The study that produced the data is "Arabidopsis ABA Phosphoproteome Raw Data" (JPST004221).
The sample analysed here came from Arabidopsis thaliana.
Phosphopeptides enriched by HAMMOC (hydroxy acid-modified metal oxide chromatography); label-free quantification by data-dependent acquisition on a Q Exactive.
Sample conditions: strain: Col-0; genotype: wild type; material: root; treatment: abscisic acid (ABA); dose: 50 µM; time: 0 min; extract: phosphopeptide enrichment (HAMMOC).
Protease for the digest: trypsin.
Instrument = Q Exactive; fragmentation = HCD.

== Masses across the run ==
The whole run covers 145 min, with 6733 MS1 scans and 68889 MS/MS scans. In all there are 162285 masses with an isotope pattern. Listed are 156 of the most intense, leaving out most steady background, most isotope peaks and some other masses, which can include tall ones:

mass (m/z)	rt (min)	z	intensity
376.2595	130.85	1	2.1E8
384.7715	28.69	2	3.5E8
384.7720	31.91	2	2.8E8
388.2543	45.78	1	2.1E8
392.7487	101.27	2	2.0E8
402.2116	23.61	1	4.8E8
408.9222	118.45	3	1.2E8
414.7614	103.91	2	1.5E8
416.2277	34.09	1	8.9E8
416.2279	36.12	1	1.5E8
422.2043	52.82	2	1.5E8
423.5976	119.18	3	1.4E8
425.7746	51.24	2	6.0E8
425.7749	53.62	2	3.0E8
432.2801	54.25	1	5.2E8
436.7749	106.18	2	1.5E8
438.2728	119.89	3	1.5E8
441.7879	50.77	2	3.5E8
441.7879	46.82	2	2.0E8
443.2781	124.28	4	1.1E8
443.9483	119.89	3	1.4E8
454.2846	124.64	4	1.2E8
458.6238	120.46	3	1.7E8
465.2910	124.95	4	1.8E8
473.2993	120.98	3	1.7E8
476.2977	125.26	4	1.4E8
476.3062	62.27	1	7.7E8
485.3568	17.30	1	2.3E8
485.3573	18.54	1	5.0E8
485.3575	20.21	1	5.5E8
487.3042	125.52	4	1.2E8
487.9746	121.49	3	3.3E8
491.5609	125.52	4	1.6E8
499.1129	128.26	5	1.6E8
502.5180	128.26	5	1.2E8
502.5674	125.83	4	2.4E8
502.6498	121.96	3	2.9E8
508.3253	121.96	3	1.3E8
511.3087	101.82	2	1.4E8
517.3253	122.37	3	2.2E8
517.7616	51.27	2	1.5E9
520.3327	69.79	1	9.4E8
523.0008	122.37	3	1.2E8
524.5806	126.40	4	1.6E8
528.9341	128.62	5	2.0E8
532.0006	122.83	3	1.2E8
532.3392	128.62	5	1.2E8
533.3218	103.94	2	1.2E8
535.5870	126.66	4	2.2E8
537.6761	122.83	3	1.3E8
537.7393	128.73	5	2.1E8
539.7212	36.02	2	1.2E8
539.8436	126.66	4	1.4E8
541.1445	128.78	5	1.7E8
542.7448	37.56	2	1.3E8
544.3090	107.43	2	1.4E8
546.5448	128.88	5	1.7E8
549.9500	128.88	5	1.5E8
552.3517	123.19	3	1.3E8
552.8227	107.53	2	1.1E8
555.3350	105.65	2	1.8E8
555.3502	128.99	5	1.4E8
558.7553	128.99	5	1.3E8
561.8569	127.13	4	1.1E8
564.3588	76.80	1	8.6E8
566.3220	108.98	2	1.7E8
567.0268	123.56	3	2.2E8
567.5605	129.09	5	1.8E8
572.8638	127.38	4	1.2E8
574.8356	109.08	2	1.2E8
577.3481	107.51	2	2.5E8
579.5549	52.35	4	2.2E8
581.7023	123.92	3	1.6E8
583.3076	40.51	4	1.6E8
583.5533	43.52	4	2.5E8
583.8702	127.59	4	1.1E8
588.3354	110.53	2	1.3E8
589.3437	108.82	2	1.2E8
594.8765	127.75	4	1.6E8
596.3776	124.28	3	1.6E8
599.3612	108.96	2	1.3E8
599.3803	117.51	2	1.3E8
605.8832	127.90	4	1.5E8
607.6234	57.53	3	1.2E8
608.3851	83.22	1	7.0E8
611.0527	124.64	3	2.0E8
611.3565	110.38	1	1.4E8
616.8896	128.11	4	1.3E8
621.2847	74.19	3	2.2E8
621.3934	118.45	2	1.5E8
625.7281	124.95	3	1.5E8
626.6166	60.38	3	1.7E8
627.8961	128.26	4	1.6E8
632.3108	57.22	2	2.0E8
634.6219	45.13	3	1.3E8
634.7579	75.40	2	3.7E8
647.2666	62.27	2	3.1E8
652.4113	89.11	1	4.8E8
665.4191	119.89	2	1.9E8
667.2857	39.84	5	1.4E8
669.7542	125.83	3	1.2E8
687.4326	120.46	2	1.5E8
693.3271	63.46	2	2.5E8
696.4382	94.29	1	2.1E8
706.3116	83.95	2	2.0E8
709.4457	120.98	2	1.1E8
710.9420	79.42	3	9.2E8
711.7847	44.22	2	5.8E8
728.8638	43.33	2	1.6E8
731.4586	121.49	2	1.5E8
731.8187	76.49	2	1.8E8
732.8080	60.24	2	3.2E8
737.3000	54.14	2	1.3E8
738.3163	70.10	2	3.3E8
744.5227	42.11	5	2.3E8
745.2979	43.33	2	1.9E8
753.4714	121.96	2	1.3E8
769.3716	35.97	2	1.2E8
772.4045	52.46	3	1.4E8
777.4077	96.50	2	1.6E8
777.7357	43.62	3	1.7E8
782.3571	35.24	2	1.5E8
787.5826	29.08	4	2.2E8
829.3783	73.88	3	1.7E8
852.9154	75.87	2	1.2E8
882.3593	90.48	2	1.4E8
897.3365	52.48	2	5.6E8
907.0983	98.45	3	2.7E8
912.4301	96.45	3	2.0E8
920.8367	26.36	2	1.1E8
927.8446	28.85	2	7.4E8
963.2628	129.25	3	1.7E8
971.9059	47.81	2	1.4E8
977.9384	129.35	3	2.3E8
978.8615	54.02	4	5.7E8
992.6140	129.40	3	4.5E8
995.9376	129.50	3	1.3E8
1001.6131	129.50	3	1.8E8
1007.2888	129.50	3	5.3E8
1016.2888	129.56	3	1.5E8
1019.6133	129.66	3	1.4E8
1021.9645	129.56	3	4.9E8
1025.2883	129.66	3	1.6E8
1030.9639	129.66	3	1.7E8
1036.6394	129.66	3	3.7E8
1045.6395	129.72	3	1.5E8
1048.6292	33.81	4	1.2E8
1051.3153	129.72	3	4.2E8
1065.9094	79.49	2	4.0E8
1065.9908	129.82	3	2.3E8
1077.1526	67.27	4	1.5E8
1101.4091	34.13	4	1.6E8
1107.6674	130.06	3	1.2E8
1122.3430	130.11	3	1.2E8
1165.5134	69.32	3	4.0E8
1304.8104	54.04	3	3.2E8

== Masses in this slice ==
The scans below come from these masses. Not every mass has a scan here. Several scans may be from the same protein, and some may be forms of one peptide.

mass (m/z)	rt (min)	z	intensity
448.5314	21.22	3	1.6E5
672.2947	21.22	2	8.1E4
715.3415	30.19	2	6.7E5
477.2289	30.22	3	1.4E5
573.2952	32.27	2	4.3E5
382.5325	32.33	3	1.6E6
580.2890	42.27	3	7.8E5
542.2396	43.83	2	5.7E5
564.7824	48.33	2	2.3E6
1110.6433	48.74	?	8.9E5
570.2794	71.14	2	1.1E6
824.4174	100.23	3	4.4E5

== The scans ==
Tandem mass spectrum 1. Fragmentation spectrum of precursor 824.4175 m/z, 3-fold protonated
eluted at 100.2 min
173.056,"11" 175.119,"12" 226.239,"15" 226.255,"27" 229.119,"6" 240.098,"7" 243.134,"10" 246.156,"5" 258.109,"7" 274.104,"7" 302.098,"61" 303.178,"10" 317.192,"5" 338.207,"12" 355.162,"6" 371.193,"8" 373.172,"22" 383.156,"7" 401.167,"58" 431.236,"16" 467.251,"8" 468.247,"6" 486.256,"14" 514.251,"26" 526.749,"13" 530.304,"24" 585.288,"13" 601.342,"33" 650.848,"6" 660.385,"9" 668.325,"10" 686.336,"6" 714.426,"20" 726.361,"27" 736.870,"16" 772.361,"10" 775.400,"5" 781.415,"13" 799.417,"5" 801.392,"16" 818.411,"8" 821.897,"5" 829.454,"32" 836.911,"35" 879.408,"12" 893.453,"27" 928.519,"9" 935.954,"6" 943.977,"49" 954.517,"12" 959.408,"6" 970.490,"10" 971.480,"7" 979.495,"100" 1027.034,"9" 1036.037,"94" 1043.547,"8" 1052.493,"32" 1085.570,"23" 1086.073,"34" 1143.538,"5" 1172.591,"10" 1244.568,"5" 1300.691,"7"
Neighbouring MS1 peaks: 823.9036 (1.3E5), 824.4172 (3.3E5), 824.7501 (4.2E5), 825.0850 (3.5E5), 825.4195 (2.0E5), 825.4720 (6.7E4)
Possible peptides:
  N(deam)GEVIATIAEGDKEDVDLAVNAAR, near certain
Protein: Aldehyde dehydrogenase family 2 member C4 (ALDH2C4, Q56YU0)
Fragment matches:
y1: 175.119
y2: 246.156
y3: 317.192
y4: 431.236
y5: 530.304
y6: 601.342
y7: 714.426
y8: 829.454
y9: 928.519
y10: 1043.547
y11: 1172.591
y12: 1300.691
y12^2: 650.848
y14^2: 736.870
y15^2: 801.392
y16^2: 836.911
y17^2: 893.453
y18^2: 943.977
y19^2: 979.495
y20^2: 1036.037
y21^2: 1085.570
b2: 173.056
b3: 302.098
b4: 401.167
b5: 514.251
b6: 585.288
b7: 686.336
b8: 799.417
b15^2: 772.361
b16^2: 821.897
b17^2: 879.408
b18^2: 935.954
y19-H2O^2: 970.490
y20-H2O^2: 1027.034
b4-H2O: 383.156
b7-H2O: 668.325
b8-H2O: 781.415
a3: 274.104
a4: 373.172
a5: 486.256
precursor-H2O^3: 818.411
int(EV): 229.119
int(AEG-H2O): 240.098
int(AEG): 258.109
int(IAEG): 371.193
y21^2 iso1: 1086.073

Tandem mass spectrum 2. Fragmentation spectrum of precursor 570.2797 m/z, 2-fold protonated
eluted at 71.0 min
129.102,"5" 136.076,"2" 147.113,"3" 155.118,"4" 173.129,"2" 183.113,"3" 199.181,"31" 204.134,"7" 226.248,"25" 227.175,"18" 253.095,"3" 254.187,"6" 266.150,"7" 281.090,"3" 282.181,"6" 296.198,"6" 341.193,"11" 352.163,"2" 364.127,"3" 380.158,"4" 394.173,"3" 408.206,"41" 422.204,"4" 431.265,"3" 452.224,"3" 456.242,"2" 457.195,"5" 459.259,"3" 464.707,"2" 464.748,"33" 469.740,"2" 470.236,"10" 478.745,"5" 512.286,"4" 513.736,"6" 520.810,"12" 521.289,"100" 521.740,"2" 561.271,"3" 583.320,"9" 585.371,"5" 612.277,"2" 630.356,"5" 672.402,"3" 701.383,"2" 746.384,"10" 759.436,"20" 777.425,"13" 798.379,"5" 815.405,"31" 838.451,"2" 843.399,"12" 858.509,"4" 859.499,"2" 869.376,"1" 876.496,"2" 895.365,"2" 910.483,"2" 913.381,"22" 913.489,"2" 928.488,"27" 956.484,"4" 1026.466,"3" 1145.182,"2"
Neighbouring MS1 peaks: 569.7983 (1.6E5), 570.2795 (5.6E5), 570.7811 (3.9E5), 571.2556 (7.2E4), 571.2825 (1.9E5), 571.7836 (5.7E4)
Possible peptides:
  ILS(ph)YIEHGK, near certain
Protein: Aldehyde dehydrogenase family 2 member C4 (ALDH2C4, Q56YU0)
Fragment matches:
y1: 147.113
y2: 204.134
y3: 341.193
y4: 470.236
y5: 583.320
y6: 746.384
y7: 913.381
y7^2: 457.195
y8: 1026.466
y8^2: 513.736
b2: 227.175
b3: 394.173
y1-H2O: 129.102
y4-H2O: 452.224
y7-H3PO4: 815.405
y7-H2O: 895.365
y7-H3PO4^2: 408.206
y8-H3PO4: 928.488
y8-H3PO4^2: 464.748
b3-H3PO4: 296.198
b4-H3PO4: 459.259
b6-H3PO4: 701.383
b7-H3PO4: 838.451
a2: 199.181
precursor-H3PO4^2: 521.289
precursor-H2O^2: 561.271
int(LS(ph)-CO): 253.095
int(LS(ph)): 281.090
Imm-Y: 136.076

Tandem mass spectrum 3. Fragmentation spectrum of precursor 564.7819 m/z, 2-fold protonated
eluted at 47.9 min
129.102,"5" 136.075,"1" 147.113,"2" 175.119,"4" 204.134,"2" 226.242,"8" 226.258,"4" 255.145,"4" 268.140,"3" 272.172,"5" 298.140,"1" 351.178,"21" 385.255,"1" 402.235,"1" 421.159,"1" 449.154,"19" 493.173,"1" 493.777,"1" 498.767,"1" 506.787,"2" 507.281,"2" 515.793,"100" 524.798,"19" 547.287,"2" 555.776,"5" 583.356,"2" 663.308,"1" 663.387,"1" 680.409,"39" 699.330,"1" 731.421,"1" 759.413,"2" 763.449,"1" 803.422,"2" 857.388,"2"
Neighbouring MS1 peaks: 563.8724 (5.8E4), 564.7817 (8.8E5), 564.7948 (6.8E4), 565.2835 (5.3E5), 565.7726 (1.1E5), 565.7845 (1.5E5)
Possible peptides:
  (pyro)-QRT(ph)PPTLPR, near certain
Protein: Serine/threonine-protein kinase Nek5 (NEK5, Q0WPH8)
Fragment matches:
y1: 175.119
y2: 272.172
y3: 385.255
y5: 583.356
y6: 680.409
b2: 268.140
b3: 449.154
b7: 857.388
y2-NH3: 255.145
y6-NH3: 663.387
y7-H3PO4: 763.449
b3-H3PO4: 351.178
b7-H3PO4: 759.413
a3: 421.159
precursor-H3PO4^2: 515.793
precursor-H2O^2: 555.776

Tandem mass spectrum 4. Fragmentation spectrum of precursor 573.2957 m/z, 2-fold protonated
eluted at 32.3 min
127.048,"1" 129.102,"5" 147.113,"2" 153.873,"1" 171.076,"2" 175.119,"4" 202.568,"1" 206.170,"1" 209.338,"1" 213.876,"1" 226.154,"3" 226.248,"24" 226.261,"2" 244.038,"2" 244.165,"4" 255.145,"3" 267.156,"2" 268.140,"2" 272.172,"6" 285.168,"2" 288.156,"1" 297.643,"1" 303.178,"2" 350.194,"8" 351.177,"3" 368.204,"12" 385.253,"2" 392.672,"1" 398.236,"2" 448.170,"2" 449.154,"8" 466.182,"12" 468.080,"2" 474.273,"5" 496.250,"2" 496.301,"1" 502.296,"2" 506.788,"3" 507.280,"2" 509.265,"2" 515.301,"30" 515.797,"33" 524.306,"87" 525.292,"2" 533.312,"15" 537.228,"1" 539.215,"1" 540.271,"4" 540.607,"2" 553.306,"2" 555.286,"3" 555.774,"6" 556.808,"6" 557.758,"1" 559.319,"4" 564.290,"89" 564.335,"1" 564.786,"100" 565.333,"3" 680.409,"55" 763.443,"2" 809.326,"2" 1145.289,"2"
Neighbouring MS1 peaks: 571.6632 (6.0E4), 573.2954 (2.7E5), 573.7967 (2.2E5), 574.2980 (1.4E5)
Relative to scan 3, the neutral mass is about 17.03 Da heavier. The peaks in common include that scan's y1, y2, y3 and y6. Shifted by that mass: scan 3's b2 to 285.168, b3 to 466.182.
Possible peptides:
  QRT(ph)PPTLPR, near certain
Protein: Serine/threonine-protein kinase Nek5 (NEK5, Q0WPH8)
Fragment matches:
y1: 175.119
y2: 272.172
y3: 385.253
y6: 680.409
y8^2: 509.265
b2: 285.168
b3: 466.182
y2-NH3: 255.145
y7-H3PO4: 763.443
b2-H2O: 267.156
b2-NH3: 268.140
b3-H3PO4: 368.204
b3-H2O: 448.170
b3-NH3: 449.154
precursor-H3PO4^2: 524.306
precursor-H2O^2: 564.290
precursor-NH3^2: 564.786

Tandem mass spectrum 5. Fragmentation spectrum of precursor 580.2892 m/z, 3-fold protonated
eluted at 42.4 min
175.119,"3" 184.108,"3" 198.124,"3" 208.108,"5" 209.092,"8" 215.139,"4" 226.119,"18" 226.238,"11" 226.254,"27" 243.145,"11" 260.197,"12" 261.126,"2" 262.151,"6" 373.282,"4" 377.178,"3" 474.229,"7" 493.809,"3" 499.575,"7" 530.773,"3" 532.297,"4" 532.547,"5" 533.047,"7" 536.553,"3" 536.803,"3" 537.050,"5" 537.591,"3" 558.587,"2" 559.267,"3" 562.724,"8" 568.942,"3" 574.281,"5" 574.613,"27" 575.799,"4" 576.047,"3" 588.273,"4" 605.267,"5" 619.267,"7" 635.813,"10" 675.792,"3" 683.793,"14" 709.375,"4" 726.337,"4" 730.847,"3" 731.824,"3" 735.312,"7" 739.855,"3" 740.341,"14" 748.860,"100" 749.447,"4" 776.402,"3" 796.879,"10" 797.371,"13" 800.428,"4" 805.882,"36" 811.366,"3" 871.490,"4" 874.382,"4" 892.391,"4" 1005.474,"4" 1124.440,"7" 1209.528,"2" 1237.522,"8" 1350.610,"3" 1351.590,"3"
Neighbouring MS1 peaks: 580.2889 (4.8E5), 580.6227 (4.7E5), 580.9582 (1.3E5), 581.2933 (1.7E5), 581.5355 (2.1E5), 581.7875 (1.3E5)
Possible peptides:
  KNPEY(ph)RPNASEILK, near certain
Protein: Serine/threonine-protein kinase Nek5 (NEK5, Q0WPH8)
Fragment matches:
y2: 260.197
y3: 373.282
y8: 871.490
y10^2: 635.813
y12^2: 748.860
y12^3: 499.575
y13^2: 805.882
y13^3: 537.591
b2: 243.145
b10^2: 619.267
b11^2: 683.793
b12^2: 740.341
b13^2: 796.879
y12-H2O^2: 739.855
y13-NH3^2: 797.371
b2-NH3: 226.119
b12-NH3^2: 731.824
precursor-H2O^3: 574.281
precursor-NH3^3: 574.613

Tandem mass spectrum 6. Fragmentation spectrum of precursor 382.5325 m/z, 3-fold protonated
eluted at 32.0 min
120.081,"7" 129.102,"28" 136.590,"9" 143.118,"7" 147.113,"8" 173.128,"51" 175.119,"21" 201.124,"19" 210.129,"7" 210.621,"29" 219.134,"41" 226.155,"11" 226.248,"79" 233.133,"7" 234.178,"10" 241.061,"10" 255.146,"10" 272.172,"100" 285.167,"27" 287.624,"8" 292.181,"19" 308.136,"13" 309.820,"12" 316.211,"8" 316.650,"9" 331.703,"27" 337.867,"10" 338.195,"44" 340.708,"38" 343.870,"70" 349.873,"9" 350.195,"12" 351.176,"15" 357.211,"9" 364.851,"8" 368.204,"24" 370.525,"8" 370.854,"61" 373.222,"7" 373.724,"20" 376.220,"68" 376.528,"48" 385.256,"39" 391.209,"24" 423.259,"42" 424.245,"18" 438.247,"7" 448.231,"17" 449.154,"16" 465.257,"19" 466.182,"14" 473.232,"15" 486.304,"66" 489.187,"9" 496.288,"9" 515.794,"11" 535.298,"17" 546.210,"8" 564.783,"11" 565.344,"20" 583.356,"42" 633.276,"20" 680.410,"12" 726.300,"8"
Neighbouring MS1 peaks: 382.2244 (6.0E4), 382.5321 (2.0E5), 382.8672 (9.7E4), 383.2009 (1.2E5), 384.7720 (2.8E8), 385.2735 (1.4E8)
Same neutral mass as scan 4, at another charge and at about the same time. Shared peaks include scan 4's b2, b3, y1, y2, y3 and y6.
Possible peptides:
  QRT(ph)PPTLPR, near certain
Protein: Serine/threonine-protein kinase Nek5 (NEK5, Q0WPH8)
Fragment matches:
y1: 175.119
y2: 272.172
y2^2: 136.590
y3: 385.256
y4: 486.304
y5: 583.356
y5^2: 292.181
y6: 680.410
y6^2: 340.708
b2: 285.167
b3: 466.182
y2-NH3: 255.146
y5-H2O: 565.344
y6-H2O^2: 331.703
b3-H3PO4: 368.204
b3-NH3: 449.154
b4-H3PO4: 465.257
b4-NH3: 546.210
b4-H3PO4^2: 233.133
precursor-H3PO4^3: 349.873
precursor-H2O^3: 376.528

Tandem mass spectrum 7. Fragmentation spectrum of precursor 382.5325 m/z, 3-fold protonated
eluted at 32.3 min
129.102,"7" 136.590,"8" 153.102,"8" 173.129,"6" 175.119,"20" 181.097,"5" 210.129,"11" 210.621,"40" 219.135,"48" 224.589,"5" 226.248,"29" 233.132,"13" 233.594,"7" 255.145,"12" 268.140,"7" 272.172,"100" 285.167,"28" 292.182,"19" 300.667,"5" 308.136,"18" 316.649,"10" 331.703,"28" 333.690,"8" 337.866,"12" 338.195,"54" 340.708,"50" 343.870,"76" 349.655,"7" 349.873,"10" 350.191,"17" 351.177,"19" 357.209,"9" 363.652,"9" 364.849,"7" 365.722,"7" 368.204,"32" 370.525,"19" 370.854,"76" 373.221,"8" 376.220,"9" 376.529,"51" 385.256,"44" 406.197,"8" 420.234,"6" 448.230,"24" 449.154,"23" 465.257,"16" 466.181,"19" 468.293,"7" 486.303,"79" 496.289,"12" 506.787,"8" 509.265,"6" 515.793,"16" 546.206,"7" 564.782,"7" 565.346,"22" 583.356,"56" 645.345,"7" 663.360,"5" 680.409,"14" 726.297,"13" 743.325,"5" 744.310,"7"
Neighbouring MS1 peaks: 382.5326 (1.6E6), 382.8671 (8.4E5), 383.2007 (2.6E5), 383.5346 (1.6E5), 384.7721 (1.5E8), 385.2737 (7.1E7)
The same precursor as scan 6 and at about the same time. The peaks in common include scan 6's y2, y2^2, y3, y4, y5, y5^2, y6 and y6^2.
Possible peptides:
  QRT(ph)PPTLPR, near certain
Protein: Serine/threonine-protein kinase Nek5 (NEK5, Q0WPH8)
Fragment matches:
y1: 175.119
y2: 272.172
y2^2: 136.590
y3: 385.256
y4: 486.303
y5: 583.356
y5^2: 292.182
y6: 680.409
y6^2: 340.708
y8^2: 509.265
b2: 285.167
b3: 466.181
b3^2: 233.594
y2-NH3: 255.145
y4-H2O: 468.293
y5-H2O: 565.346
y6-H2O^2: 331.703
b2-NH3: 268.140
b3-H3PO4: 368.204
b3-NH3: 449.154
b3-H2O^2: 224.589
b4-H3PO4: 465.257
b4-NH3: 546.206
b4-H3PO4^2: 233.132
b6-H3PO4: 663.360
b6-H2O: 743.325
b6-NH3: 744.310
precursor-H3PO4^3: 349.873
precursor-H2O^3: 376.529

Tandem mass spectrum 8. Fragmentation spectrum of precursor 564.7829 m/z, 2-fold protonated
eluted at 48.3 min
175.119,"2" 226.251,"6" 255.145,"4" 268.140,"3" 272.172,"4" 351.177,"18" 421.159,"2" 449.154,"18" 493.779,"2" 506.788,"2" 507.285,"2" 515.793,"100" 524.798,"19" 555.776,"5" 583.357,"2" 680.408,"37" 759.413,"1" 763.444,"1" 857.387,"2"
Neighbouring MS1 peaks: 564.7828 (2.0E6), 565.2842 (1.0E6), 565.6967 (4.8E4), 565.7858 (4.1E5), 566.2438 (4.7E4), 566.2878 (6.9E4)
Same precursor as scan 3 and at about the same time. Shared peaks include scan 3's b2, b3, b7, y1, y2, y5 and y6.
Possible peptides:
  (pyro)-QRT(ph)PPTLPR, near certain
Protein: Serine/threonine-protein kinase Nek5 (NEK5, Q0WPH8)
Fragment matches:
y1: 175.119
y2: 272.172
y5: 583.357
y6: 680.408
b2: 268.140
b3: 449.154
b7: 857.387
y2-NH3: 255.145
y7-H3PO4: 763.444
b3-H3PO4: 351.177
b7-H3PO4: 759.413
a3: 421.159
precursor-H3PO4^2: 515.793
precursor-H2O^2: 555.776

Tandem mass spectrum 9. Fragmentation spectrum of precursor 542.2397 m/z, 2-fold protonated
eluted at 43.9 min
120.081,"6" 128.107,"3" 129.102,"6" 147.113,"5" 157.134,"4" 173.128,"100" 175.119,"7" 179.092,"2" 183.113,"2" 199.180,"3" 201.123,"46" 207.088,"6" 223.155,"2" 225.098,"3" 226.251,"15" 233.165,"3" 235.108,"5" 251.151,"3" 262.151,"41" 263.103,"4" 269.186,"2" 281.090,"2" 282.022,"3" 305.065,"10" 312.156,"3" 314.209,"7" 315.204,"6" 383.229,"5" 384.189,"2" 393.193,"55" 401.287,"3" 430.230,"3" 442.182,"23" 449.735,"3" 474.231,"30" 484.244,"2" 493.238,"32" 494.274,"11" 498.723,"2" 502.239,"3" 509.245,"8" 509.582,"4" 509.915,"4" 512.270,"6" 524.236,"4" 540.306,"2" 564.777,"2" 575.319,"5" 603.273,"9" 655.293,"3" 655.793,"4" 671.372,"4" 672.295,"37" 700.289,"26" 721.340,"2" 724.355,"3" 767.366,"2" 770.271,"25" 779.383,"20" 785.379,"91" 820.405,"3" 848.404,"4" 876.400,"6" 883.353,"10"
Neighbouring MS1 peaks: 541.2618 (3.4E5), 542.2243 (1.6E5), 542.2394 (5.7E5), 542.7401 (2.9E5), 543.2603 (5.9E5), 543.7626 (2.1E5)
Possible peptides:
  SIIS(ph)EPDSR, near certain
Protein: Serine/threonine-protein kinase Nek5 (NEK5, Q0WPH8)
Fragment matches:
y1: 175.119
y2: 262.151
y4: 474.231
y5: 603.273
y6: 770.271
y7: 883.353
y7^2: 442.182
y8^2: 498.723
b2: 201.123
b3: 314.209
y6-H3PO4: 672.295
y7-H3PO4: 785.379
y7-H3PO4^2: 393.193
y8-H3PO4^2: 449.735
b2-H2O: 183.113
b4-H3PO4: 383.229
b5-H3PO4: 512.270
b7-H3PO4: 724.355
a2: 173.128
int(IS(ph)): 281.090

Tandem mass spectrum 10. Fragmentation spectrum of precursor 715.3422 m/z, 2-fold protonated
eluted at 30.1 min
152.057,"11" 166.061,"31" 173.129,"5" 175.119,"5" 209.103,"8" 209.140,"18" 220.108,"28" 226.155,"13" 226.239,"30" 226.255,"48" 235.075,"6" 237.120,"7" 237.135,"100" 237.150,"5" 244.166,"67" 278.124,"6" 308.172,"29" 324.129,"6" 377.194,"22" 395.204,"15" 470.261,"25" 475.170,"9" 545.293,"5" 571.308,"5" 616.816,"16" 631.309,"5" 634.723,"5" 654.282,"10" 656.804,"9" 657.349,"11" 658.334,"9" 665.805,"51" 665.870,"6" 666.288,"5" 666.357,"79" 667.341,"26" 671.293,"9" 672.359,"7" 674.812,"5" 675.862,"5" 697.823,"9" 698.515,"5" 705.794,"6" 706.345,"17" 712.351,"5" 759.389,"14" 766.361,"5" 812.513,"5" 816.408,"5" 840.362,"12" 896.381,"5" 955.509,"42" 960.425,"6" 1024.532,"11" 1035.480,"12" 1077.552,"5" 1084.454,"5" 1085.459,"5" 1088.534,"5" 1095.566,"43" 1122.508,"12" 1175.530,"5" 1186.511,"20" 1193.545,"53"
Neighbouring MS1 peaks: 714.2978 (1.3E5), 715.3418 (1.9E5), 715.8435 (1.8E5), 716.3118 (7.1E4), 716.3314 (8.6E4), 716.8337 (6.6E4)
Possible peptides:
  VHAS(ph)PVSTTPEPK, near certain
Protein: Serine/threonine-protein kinase Nek5 (NEK5, Q0WPH8)
Fragment matches:
y2: 244.166
y4: 470.261
y5: 571.308
y6: 672.359
y7: 759.389
y9: 955.509
y10: 1122.508
y11: 1193.545
y12^2: 665.805
b2: 237.135
b3: 308.172
b4: 475.170
b6: 671.293
b9: 960.425
b11: 1186.511
y2-H2O: 226.155
y10-H3PO4: 1024.532
y11-H3PO4: 1095.566
y11-H2O: 1175.530
y12-H3PO4^2: 616.816
y12-H2O^2: 656.804
b4-H3PO4: 377.194
b11-H3PO4: 1088.534
a2: 209.140
precursor-H3PO4^2: 666.357
int(HA): 209.103

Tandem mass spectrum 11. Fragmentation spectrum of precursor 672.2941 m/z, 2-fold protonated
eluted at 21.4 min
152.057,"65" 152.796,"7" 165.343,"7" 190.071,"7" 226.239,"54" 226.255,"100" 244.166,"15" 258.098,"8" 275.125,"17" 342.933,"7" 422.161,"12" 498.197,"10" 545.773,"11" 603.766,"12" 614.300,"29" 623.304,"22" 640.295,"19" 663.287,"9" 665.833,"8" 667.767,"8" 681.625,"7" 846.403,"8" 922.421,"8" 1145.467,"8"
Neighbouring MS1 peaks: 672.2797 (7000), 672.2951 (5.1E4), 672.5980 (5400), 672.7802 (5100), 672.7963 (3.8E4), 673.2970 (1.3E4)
Possible peptides:
  HHM(ox)PVIDSS(ph)PK, likely
  HHM(ox)PVIDS(ph)SPK, long shot
The peaks do not settle the modification site.
Protein: Serine/threonine-protein kinase Nek5 (NEK5, Q0WPH8)
Fragment matches for the leading candidate:
y2: 244.166
y4: 498.197
y8: 922.421
y10^2: 603.766
b2: 275.125
b3: 422.161
precursor-H3PO4^2: 623.304
precursor-CH4SO^2: 640.295
precursor-H2O^2: 663.287

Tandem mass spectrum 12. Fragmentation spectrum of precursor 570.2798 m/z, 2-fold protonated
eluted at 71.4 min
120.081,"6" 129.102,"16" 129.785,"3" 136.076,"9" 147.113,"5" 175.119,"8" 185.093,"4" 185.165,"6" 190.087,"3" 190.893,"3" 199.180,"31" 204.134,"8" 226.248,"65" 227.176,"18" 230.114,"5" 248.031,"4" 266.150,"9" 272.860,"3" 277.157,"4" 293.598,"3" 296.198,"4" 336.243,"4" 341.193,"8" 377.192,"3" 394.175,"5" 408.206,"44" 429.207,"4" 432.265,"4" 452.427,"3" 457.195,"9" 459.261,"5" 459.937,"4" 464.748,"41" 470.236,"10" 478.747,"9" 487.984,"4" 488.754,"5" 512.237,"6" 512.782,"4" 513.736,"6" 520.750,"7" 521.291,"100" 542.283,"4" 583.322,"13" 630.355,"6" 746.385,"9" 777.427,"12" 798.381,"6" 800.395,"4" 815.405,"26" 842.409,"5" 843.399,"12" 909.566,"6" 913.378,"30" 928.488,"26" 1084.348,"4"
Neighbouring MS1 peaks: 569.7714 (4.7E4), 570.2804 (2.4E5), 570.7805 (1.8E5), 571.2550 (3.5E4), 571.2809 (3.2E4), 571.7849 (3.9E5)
The same precursor as scan 2 and at about the same time. Recurring here: that scan's y2, y3, y4, y5, y6, y7, y7^2 and y8^2.
Possible peptides:
  ILS(ph)YIEHGK, near certain
Protein: Aldehyde dehydrogenase family 2 member C4 (ALDH2C4, Q56YU0)
Fragment matches:
y1: 147.113
y2: 204.134
y3: 341.193
y4: 470.236
y5: 583.322
y6: 746.385
y7: 913.378
y7^2: 457.195
y8^2: 513.736
b2: 227.176
b3: 394.175
y1-H2O: 129.102
y7-H3PO4: 815.405
y7-H3PO4^2: 408.206
y8-H3PO4: 928.488
y8-H3PO4^2: 464.748
b3-H3PO4: 296.198
b4-H3PO4: 459.261
a2: 199.180
precursor-H3PO4^2: 521.291
int(YI): 277.157
Imm-Y: 136.076

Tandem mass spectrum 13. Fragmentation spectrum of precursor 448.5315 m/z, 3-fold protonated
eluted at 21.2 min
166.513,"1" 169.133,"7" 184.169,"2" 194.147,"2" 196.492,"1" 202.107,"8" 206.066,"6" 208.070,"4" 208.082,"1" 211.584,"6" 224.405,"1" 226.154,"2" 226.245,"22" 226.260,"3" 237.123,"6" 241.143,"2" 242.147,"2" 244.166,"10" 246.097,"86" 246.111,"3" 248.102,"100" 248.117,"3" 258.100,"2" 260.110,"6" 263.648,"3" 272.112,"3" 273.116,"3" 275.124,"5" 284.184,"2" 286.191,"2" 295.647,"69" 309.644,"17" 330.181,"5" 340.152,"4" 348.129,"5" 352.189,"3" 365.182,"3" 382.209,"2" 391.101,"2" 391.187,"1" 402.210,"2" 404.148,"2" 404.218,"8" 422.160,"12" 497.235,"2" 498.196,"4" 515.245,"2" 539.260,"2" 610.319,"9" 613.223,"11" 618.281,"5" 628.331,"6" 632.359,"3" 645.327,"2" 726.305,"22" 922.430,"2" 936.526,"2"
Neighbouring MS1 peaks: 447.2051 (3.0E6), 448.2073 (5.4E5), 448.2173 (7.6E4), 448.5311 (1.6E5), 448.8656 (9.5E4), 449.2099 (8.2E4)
Possible peptides:
  HHM(ox)PVIDSS(ph)PK, likely
  HHM(ox)PVIDS(ph)SPK, long shot
The peaks do not settle the modification site.
Protein: Serine/threonine-protein kinase Nek5 (NEK5, Q0WPH8)
Fragment matches for the leading candidate:
y2: 244.166
y4: 498.196
y5: 613.223
y6: 726.305
y8: 922.430
b2: 275.124
b3: 422.160
b3^2: 211.584
b4^2: 260.110
b5: 618.281
b5^2: 309.644
y2-H2O: 226.154
y5-H3PO4: 515.245
y6-H3PO4: 628.331
b3-H2O: 404.148

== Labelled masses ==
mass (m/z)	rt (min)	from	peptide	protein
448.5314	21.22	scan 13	HHM(ox)PVIDSS(ph)PK (site uncertain)	NEK5
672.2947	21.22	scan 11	HHM(ox)PVIDSS(ph)PK (site uncertain)	NEK5
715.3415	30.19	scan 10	VHAS(ph)PVSTTPEPK	NEK5
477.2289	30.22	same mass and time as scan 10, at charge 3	VHAS(ph)PVSTTPEPK	NEK5
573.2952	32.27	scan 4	QRT(ph)PPTLPR	NEK5
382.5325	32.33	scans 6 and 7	QRT(ph)PPTLPR	NEK5
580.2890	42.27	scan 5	KNPEY(ph)RPNASEILK	NEK5
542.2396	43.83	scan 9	SIIS(ph)EPDSR	NEK5
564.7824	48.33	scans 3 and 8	(pyro)-QRT(ph)PPTLPR	NEK5
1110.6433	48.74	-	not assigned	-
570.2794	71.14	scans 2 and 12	ILS(ph)YIEHGK	ALDH2C4
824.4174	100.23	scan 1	N(deam)GEVIATIAEGDKEDVDLAVNAAR	ALDH2C4

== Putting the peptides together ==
- Scans 1, 2 and 12: 2 peptides of Aldehyde dehydrogenase family 2 member C4 (ALDH2C4, Q56YU0). These scans cover residues 44-67 and 353-361 of its 501 residues.
- Scans 3, 4, 5, 6, 7, 8, 9, 10, 11 and 13: 5 peptides of Serine/threonine-protein kinase Nek5 (NEK5, Q0WPH8). These scans cover residues 245-258, 466-476, 504-512, 556-568 and 819-827 of its 956 residues.